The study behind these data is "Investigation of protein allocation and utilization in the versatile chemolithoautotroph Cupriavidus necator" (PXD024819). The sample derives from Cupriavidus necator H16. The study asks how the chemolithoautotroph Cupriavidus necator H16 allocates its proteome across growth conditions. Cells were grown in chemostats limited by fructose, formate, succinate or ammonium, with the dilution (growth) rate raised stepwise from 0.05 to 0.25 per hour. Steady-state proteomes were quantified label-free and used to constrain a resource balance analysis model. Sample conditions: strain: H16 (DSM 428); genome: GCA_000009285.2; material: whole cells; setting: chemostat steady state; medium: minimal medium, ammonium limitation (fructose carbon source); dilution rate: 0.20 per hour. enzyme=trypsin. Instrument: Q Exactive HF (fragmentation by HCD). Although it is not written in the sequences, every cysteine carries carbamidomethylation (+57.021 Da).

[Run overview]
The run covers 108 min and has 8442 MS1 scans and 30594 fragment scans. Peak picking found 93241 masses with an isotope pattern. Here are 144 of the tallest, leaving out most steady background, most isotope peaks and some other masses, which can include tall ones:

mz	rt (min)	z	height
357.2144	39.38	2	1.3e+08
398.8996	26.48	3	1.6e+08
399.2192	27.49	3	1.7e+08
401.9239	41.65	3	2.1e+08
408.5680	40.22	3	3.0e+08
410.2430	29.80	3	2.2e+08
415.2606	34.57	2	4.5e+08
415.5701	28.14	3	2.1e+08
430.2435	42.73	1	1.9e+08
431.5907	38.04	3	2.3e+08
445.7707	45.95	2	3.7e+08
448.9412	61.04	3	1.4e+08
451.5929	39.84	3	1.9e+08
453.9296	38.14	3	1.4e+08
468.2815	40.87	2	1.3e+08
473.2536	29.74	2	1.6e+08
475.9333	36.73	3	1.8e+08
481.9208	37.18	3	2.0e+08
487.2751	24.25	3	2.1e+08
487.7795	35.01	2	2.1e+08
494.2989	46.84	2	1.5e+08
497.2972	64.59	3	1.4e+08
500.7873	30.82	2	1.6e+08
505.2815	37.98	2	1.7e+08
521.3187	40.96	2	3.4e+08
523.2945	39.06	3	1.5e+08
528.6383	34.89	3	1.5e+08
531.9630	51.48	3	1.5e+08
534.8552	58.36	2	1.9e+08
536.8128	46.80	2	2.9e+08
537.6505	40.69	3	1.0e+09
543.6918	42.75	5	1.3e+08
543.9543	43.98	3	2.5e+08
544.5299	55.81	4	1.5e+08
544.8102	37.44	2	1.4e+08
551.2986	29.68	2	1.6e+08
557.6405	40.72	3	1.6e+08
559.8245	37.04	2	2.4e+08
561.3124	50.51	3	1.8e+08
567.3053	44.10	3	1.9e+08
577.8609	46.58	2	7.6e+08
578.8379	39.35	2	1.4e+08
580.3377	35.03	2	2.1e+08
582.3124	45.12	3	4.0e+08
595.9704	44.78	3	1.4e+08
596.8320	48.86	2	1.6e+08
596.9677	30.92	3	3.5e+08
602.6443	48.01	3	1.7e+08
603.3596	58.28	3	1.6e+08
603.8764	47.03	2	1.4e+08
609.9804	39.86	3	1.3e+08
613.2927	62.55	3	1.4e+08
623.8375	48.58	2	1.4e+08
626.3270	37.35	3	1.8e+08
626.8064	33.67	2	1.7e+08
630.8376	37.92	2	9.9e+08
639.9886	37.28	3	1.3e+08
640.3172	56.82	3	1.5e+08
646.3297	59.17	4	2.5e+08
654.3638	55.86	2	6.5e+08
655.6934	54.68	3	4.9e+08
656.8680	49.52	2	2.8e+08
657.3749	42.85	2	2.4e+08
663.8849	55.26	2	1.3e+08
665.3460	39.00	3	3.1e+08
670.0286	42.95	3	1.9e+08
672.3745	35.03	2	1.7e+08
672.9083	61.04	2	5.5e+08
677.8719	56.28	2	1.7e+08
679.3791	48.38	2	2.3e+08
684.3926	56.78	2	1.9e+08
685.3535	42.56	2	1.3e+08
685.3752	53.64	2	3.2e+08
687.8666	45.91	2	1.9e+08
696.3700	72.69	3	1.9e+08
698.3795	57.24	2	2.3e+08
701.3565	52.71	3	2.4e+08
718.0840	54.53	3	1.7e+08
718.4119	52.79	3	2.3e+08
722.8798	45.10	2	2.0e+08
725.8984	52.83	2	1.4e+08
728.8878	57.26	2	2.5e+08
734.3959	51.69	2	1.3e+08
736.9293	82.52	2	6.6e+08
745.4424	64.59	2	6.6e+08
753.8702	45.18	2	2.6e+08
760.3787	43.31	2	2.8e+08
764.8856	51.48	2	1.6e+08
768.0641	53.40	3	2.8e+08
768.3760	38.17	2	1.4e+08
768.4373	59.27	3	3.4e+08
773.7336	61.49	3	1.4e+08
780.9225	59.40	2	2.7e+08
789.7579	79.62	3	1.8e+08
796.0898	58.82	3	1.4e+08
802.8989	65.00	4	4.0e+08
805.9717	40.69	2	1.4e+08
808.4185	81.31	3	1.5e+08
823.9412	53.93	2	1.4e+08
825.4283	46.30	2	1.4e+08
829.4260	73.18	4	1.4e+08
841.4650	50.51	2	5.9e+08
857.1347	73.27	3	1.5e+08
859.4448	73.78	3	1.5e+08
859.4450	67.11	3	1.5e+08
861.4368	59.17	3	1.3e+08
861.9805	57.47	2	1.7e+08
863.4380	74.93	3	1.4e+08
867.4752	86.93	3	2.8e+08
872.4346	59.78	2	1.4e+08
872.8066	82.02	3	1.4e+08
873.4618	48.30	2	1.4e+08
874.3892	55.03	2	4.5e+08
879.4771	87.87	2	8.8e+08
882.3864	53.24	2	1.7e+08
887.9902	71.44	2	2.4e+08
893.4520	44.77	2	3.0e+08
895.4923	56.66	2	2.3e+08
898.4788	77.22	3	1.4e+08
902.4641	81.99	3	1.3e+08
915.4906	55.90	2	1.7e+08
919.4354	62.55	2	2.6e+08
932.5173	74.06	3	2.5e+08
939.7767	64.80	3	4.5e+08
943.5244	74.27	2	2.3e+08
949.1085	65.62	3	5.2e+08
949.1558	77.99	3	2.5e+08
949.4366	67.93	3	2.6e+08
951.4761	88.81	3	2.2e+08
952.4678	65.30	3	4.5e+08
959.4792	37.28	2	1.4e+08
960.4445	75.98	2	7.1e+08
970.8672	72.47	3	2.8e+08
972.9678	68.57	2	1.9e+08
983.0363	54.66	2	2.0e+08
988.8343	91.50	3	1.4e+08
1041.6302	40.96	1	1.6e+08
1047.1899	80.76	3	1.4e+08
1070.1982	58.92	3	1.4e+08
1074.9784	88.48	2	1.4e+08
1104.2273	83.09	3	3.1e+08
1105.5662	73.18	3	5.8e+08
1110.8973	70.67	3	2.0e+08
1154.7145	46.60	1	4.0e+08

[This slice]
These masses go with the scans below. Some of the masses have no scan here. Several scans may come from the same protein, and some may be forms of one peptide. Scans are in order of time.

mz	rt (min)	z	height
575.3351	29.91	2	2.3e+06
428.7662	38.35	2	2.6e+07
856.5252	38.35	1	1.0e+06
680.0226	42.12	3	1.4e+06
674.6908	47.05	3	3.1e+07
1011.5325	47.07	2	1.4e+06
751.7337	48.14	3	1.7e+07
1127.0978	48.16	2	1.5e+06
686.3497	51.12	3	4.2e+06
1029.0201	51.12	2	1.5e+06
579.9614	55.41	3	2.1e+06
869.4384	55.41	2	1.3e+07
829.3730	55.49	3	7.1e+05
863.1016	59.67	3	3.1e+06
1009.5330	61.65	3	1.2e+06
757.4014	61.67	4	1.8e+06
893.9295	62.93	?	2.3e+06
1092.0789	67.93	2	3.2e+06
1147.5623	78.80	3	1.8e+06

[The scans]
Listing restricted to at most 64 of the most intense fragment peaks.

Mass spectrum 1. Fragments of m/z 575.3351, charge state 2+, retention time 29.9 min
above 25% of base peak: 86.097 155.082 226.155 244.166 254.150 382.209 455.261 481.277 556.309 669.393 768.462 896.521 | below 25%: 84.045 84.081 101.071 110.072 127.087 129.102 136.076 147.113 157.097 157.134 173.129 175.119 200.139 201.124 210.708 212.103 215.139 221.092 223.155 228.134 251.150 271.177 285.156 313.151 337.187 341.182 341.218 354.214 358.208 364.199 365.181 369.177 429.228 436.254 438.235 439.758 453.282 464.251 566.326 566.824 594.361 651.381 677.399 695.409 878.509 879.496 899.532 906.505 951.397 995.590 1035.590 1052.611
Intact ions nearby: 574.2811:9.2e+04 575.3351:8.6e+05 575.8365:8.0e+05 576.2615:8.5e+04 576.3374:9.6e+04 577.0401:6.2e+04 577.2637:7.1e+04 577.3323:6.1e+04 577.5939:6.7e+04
Assignment: unassigned

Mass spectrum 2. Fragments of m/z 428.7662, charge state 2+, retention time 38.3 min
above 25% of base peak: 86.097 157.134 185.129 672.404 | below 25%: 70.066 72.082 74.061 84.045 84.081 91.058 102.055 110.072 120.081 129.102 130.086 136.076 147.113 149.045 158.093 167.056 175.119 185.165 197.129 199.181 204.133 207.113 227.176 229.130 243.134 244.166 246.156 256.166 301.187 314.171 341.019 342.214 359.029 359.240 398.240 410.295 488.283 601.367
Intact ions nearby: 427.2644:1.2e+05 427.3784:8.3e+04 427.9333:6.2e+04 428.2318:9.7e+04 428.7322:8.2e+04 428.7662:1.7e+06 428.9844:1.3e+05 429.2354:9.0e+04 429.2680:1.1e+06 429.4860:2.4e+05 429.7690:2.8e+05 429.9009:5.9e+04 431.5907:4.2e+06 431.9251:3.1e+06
Assignment: AIALELAR
Probability correct: 0.90
Peak annotations: y1 (175.119), y2 (246.156), y3 (359.240), y4 (488.283), y5 (601.367), y5²⁺ (301.187), y6 (672.404), b2 (185.129), b3 (256.166), y1-NH3 (158.093), y2-NH3 (229.130), y3-NH3 (342.214), a2 (157.134), internal LE (243.134), internal ALE (314.171), Imm-E-H2O (84.045), Imm-L/I (86.097), Imm-E (102.055)

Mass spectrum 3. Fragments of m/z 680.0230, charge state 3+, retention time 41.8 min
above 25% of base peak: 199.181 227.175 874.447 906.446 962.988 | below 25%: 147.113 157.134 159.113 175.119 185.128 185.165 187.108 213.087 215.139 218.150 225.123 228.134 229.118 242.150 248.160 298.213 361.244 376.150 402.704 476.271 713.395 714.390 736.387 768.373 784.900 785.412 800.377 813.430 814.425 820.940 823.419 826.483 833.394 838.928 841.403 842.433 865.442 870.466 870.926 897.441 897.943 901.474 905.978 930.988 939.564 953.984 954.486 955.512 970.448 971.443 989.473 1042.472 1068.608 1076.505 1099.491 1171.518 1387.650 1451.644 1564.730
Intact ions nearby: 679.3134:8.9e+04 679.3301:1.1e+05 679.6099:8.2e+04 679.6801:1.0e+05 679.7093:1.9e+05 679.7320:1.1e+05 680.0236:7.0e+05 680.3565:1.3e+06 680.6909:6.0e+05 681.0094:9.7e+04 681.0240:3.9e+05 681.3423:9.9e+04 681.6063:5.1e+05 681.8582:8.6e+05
Assignment: ILAGDRVTLEM(+15.99)SPYDLTK
Probability correct: 0.99
Peak annotations: y1 (147.113), y2 (248.160), y3 (361.244), y4 (476.271), y6 (736.387), y7 (823.419), y8 (970.448), y9 (1099.491), y13²⁺ (784.900), y15²⁺ (870.926), y16²⁺ (906.446), y17²⁺ (962.988), b2 (227.175), b3 (298.213), b8 (826.483), b9 (939.564), b10 (1068.608), y15-CH4SO²⁺ (838.928), y16-CH4SO²⁺ (874.447), y16-H2O²⁺ (897.441), y17-CH4SO²⁺ (930.988), y17-H2O²⁺ (953.984), a2 (199.181), internal LA-CO (157.134), internal LA (185.128), internal TL (215.139), internal DL (229.118), internal LAG (242.150), internal PYD (376.150), y16-H2O²⁺ isotope (897.943), y17-H2O²⁺ isotope (954.486)

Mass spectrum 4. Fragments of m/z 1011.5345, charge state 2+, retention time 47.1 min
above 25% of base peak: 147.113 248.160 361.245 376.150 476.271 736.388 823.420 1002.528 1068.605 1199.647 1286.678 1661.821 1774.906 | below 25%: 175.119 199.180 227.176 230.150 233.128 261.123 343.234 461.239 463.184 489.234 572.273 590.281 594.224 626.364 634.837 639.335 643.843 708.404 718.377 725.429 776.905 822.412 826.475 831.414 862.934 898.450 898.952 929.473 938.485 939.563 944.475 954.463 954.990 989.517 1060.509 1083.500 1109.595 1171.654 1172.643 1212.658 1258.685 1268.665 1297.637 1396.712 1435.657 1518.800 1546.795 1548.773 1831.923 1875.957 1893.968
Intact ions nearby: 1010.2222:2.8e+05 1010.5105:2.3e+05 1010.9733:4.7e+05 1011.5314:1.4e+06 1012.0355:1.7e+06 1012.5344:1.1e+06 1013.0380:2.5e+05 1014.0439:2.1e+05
Against scan 3, this peptide measures about 15.99 Da lighter. The peaks in common include that scan's b9, b10, y1, y2, y3, y4, y6 and y7. Shifted by that mass, divided by the ion's charge: scan 3's y8 to 954.463, y9 to 1083.500, y13²⁺ to 776.905, y15²⁺ to 862.934, y16²⁺ to 898.450.
Assignment: ILAGDRVTLEMSPYDLTK
Probability correct: 0.99
Peak annotations: y1 (147.113), y2 (248.160), y3 (361.245), y4 (476.271), y5 (639.335), y6 (736.388), y7 (823.420), y8 (954.463), y9 (1083.500), y11 (1297.637), y12 (1396.712), y13²⁺ (776.905), y15²⁺ (862.934), y16²⁺ (898.450), y17²⁺ (954.990), b2 (227.176), b6 (626.364), b7 (725.429), b8 (826.475), b9 (939.563), b10 (1068.605), b11 (1199.647), b12 (1286.678), b12²⁺ (643.843), b14 (1546.795), b15 (1661.821), b15²⁺ (831.414), b16 (1774.906), b17 (1875.957), b17²⁺ (938.485), y2-H2O (230.150), y3-H2O (343.234), y6-H2O (718.377), y10-NH3²⁺ (590.281), b7-NH3 (708.404), b12-H2O (1268.665), b12-H2O²⁺ (634.837), b15-H2O²⁺ (822.412), b17-H2O²⁺ (929.473), a2 (199.180), a11 (1171.654), a12 (1258.685), a14 (1518.800), precursor-H2O²⁺ (1002.528), internal PY-CO (233.128), internal PY (261.123), internal PYD (376.150), internal SPYD (463.184), internal PYDL (489.234), y16²⁺ isotope (898.952)

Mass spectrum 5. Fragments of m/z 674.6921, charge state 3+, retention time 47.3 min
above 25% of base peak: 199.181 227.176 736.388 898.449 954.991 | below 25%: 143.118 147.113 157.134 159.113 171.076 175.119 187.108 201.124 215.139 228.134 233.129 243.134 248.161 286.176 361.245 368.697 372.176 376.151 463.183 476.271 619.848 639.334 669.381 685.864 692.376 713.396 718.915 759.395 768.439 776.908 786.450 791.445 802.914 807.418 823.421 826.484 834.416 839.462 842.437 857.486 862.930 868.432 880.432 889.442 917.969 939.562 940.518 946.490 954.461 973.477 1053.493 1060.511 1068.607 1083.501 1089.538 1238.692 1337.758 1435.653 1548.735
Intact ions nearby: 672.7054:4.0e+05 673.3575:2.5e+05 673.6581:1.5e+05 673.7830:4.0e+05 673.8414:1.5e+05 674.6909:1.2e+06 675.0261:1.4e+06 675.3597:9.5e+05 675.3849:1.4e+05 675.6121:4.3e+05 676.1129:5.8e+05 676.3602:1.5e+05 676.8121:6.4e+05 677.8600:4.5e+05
Same neutral mass as scan 4, at another charge and at about the same time. The peaks in common include scan 4's y6, y7, y8, y9, y13²⁺, y15²⁺, y16²⁺ and y17²⁺.
Assignment: ILAGDRVTLEMSPYDLTK
Probability correct: 0.99
Peak annotations: y1 (147.113), y2 (248.161), y3 (361.245), y4 (476.271), y5 (639.334), y6 (736.388), y6²⁺ (368.697), y7 (823.421), y8 (954.461), y9 (1083.501), y13²⁺ (776.908), y14²⁺ (834.416), y15²⁺ (862.930), y16²⁺ (898.449), y17²⁺ (954.991), b2 (227.176), b8 (826.484), b9 (939.562), b10 (1068.607), b13²⁺ (692.376), y16-H2O²⁺ (889.442), a2 (199.181), internal VT (201.124), internal TL (215.139), internal LE (243.134), internal PYD (376.151), internal SPYD (463.183)

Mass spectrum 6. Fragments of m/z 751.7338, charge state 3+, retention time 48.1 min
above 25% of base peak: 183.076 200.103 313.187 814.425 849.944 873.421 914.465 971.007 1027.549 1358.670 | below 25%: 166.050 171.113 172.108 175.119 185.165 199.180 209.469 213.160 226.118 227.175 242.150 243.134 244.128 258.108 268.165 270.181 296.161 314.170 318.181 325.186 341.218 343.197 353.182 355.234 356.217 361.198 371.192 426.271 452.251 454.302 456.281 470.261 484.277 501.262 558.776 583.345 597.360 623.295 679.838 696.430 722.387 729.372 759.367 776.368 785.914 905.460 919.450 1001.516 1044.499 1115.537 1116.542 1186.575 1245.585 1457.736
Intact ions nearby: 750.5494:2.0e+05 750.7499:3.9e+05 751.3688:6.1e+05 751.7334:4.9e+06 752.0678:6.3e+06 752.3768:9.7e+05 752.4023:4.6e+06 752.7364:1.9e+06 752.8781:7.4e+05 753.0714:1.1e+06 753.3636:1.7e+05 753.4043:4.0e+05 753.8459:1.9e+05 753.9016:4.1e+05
Assignment: AQLLEAGIVLEDKPGGATEWR
Probability correct: 0.99
Peak annotations: y1 (175.119), y2 (361.198), y7 (776.368), y8 (873.421), y9 (1001.516), y9²⁺ (501.262), y10 (1116.542), y10²⁺ (558.776), y11 (1245.585), y11²⁺ (623.295), y12 (1358.670), y12²⁺ (679.838), y13 (1457.736), y13²⁺ (729.372), y14²⁺ (785.914), y15²⁺ (814.425), y16²⁺ (849.944), y17²⁺ (914.465), y18²⁺ (971.007), y19²⁺ (1027.549), b2 (200.103), b3 (313.187), b4 (426.271), y17-H2O²⁺ (905.460), b2-NH3 (183.076), b3-NH3 (296.161), a2 (172.108), internal GI (171.113), internal IV-CO (185.165), internal LL-CO (199.180), internal IV (213.160), internal LL (227.175), internal QL (242.150), internal LE (243.134), internal DK (244.128), internal EAG (258.108), internal GIV (270.181), internal LEA (314.170), internal AGIV (341.218), internal QLL (355.234), internal LLE (356.217), internal LEAG (371.192), internal QLLE (484.277)

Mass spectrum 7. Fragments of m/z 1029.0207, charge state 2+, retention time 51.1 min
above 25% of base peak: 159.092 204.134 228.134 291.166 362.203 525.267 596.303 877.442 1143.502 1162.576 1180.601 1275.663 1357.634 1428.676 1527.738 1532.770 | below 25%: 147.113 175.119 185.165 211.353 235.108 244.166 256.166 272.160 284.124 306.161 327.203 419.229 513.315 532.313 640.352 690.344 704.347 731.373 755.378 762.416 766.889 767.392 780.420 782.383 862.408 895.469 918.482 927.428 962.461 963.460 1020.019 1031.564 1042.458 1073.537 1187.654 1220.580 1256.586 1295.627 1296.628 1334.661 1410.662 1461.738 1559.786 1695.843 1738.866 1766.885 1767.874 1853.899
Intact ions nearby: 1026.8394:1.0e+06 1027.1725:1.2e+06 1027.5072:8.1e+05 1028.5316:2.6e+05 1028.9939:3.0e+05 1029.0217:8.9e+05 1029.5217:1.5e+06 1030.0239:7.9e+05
Assignment: YRVTLEN(+0.98)GVEIWAYASGK
Probability correct: 0.99
Peak annotations: y1 (147.113), y2 (204.134), y3 (291.166), y4 (362.203), y5 (525.267), y6 (596.303), y7 (782.383), y8 (895.469), y11 (1180.601), y12 (1295.627), b6 (762.416), b7 (877.442), b10 (1162.576), b11 (1275.663), b12 (1461.738), b12²⁺ (731.373), b13 (1532.770), b13²⁺ (766.889), b14 (1695.843), b15 (1766.885), b16 (1853.899), precursor-H2O²⁺ (1020.019), internal AY (235.108), Imm-W (159.092), b13²⁺ isotope (767.392), y12 isotope (1296.628), b15 isotope (1767.874)

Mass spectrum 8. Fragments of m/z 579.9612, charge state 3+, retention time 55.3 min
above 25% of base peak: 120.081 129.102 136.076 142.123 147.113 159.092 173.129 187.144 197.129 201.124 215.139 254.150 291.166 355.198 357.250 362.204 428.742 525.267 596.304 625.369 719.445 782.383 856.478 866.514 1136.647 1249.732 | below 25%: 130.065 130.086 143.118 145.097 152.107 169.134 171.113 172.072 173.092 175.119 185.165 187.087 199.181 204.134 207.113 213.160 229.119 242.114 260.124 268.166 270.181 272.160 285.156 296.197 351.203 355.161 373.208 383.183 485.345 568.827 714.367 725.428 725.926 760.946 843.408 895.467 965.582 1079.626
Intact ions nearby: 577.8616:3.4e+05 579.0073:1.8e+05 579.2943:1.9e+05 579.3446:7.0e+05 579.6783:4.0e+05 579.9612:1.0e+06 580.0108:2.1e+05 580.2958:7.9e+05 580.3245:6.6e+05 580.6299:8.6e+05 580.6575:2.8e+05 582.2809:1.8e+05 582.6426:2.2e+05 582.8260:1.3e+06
Relative to scan 7, the neutral mass is about 319.17 Da lighter. Shared peaks include that scan's y1, y2, y3, y4, y5, y6, y7 and y8. Moved by the same mass: scan 7's b10 to 843.408 (b8 here).
Assignment: VTLEN(+0.98)GVEIWAYASGK
Probability correct: 0.95
Peak annotations: y1 (147.113), y2 (204.134), y3 (291.166), y4 (362.204), y5 (525.267), y6 (596.304), y7 (782.383), y8 (895.467), b2 (201.124), b7 (714.367), b8 (843.408), y1-H2O (129.102), y1-NH3 (130.086), y4-NH3²⁺ (173.092), y7-NH3²⁺ (383.183), b3-H2O (296.197), a2 (173.129), Imm-Y (136.076), Imm-W (159.092)

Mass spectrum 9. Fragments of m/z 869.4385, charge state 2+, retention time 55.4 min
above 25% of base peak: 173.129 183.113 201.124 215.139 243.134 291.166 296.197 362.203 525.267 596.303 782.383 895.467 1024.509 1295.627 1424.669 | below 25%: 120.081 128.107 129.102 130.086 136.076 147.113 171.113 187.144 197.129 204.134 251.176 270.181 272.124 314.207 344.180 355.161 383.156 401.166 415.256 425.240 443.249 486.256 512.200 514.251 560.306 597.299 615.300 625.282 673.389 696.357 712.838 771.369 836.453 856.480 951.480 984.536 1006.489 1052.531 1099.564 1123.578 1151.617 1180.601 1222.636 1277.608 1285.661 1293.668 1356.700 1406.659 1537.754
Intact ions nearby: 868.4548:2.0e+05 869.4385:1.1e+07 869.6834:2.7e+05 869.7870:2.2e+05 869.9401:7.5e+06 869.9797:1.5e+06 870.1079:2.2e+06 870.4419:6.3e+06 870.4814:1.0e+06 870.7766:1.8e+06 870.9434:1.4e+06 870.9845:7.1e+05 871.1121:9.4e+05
The same neutral mass as scan 8, at another charge and at about the same time. Shared peaks include that scan's y1, y2, y3, y4, y5, y6, y7 and y8.
Assignment: VTLEN(+0.98)GVEIWAYASGK
Probability correct: 0.99
Peak annotations: y1 (147.113), y2 (204.134), y3 (291.166), y4 (362.203), y5 (525.267), y6 (596.303), y7 (782.383), y8 (895.467), y9 (1024.509), y10 (1123.578), y11 (1180.601), y12 (1295.627), y13 (1424.669), y13²⁺ (712.838), y14 (1537.754), b2 (201.124), b3 (314.207), b4 (443.249), b6 (615.300), y1-H2O (129.102), y1-NH3 (130.086), y12-H2O (1277.608), y13-H2O (1406.659), b2-H2O (183.113), b3-H2O (296.197), b4-H2O (425.240), b7-H2O (696.357), a2 (173.129), a4 (415.256), internal TL-CO (187.144), internal TL-H2O (197.129), internal TL (215.139), internal LE (243.134), internal N(+0.98)GV (272.124), internal TLE (344.180), internal EN(+0.98)GV (401.166), Imm-Y (136.076)

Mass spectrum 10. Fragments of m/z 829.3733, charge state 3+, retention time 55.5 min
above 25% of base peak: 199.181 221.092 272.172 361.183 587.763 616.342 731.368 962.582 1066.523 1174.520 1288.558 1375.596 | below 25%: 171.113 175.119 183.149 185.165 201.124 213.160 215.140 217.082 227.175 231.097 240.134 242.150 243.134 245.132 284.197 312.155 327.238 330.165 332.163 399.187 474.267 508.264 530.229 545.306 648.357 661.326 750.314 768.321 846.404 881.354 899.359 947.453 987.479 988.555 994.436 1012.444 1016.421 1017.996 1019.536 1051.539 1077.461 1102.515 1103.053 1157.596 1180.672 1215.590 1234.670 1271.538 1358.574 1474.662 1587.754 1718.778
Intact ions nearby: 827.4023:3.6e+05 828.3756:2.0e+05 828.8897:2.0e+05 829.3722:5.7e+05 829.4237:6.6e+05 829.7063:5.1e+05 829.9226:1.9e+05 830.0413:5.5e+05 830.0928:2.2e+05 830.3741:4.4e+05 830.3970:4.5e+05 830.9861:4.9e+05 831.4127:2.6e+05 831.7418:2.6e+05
Assignment: no confident match

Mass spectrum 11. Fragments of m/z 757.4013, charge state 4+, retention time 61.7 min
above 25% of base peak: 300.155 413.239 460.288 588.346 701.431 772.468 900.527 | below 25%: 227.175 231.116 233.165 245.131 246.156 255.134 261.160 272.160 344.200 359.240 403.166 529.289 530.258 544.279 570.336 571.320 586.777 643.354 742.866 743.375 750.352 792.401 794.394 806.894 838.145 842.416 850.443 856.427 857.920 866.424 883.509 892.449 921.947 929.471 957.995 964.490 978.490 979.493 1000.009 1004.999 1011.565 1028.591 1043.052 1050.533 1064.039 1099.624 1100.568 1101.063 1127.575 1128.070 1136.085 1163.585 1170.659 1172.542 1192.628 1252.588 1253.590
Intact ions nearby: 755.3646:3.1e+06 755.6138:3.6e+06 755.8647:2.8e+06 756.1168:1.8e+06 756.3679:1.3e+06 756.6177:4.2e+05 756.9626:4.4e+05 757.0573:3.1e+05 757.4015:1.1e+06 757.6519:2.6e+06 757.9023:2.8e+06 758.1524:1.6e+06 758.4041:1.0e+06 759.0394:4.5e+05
Assignment: DALLMVLADGLGGHAHGEVAAQQALQTLAR
Probability correct: 0.99
Peak annotations: y2 (246.156), y3 (359.240), y4 (460.288), y5 (588.346), y6 (701.431), y7 (772.468), y8 (900.527), y9 (1028.591), y10 (1099.624), y11 (1170.659), y19²⁺ (957.995), y21²⁺ (1043.052), y22²⁺ (1100.568), y23²⁺ (1136.085), y24²⁺ (1192.628), b3 (300.155), b4 (413.239), b5 (544.279), b6 (643.354), b20²⁺ (964.490), b21²⁺ (1000.009), b22²⁺ (1064.039), b23²⁺ (1128.070), b24²⁺ (1163.585), y5-H2O (570.336), y5-NH3 (571.320), y8-NH3 (883.509), y9-NH3 (1011.565), y23-NH3²⁺ (1127.575), a3 (272.160), internal LL (227.175), internal MV (231.116), internal LM (245.131), internal LMV (344.200), y22²⁺ isotope (1101.063)

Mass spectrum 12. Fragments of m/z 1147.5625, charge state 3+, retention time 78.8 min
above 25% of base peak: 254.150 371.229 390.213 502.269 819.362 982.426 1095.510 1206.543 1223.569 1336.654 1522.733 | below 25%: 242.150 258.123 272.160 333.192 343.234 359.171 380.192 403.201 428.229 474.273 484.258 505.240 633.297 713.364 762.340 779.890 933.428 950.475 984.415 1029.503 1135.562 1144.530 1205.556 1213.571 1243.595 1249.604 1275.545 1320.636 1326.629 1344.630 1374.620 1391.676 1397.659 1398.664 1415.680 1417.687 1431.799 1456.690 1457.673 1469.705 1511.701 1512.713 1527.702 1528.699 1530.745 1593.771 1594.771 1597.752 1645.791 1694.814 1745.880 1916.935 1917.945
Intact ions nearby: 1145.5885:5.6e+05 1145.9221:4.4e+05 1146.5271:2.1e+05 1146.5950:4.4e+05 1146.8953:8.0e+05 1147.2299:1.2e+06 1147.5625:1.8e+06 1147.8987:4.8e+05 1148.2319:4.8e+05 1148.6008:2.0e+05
Assignment: GTIVMPNPASSGTGFLDVTAWLQLYGEQDGWK via the M+2 peak
Probability correct: 0.99
Peak annotations: y2 (333.192), y3 (390.213), y4 (505.240), y5 (633.297), y6 (762.340), y7 (819.362), y8 (982.426), y9 (1095.510), y10 (1223.569), y11 (1336.654), y12 (1522.733), y13 (1593.771), y14 (1694.814), b3 (272.160), b4 (371.229), b5 (502.269), b7 (713.364), b15 (1417.687), b17 (1645.791), b20 (1916.935), y10-H2O (1205.556), y10-NH3 (1206.543), b3-H2O (254.150), b5-H2O (484.258), b10-H2O (950.475), a4 (343.234), a5 (474.273), internal LQ (242.150), internal AW (258.123), internal TAW (359.171), internal PNPA (380.192), internal WLQ (428.229), y13 isotope (1594.771), b20 isotope (1917.945)

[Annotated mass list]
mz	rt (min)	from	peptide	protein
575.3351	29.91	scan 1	unlabelled	-
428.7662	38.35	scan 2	AIALELAR	-
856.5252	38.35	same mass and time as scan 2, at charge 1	AIALELAR	-
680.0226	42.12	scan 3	ILAGDRVTLEM(+15.99)SPYDLTK	infA1
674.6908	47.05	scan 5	ILAGDRVTLEMSPYDLTK	infA1
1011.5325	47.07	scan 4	ILAGDRVTLEMSPYDLTK	infA1
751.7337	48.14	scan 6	AQLLEAGIVLEDKPGGATEWR	cysS
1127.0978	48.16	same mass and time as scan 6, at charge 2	AQLLEAGIVLEDKPGGATEWR	cysS
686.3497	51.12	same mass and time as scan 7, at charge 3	YRVTLEN(+0.98)GVEIWAYASGK	infA1
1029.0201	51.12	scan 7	YRVTLEN(+0.98)GVEIWAYASGK	infA1
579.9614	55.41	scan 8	VTLEN(+0.98)GVEIWAYASGK	infA1
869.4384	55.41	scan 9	VTLEN(+0.98)GVEIWAYASGK	infA1
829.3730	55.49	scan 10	unlabelled	-
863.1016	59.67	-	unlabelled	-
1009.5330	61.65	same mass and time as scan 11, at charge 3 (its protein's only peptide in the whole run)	DALLMVLADGLGGHAHGEVAAQQALQTLAR	Serine/threonine-protein phosphatase (Q0KD26) (rests on one peptide)
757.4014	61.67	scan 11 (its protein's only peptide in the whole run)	DALLMVLADGLGGHAHGEVAAQQALQTLAR	Serine/threonine-protein phosphatase (Q0KD26) (rests on one peptide)
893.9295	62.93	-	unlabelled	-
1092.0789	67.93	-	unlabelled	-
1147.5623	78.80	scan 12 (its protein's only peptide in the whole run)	GTIVMPNPASSGTGFLDVTAWLQLYGEQDGWK via the M+2 peak	2-aminoethylphosphonate ABC transporter substrate-binding protein (Q0JZU2) (rests on one peptide)

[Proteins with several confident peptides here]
- Scans 3, 4, 5, 7, 8 and 9: 3 peptides of Translation initiation factor IF-1 1 (infA1, Q0K8Z9). These scans cover residues 22-39 and 47-64 of its 73 residues.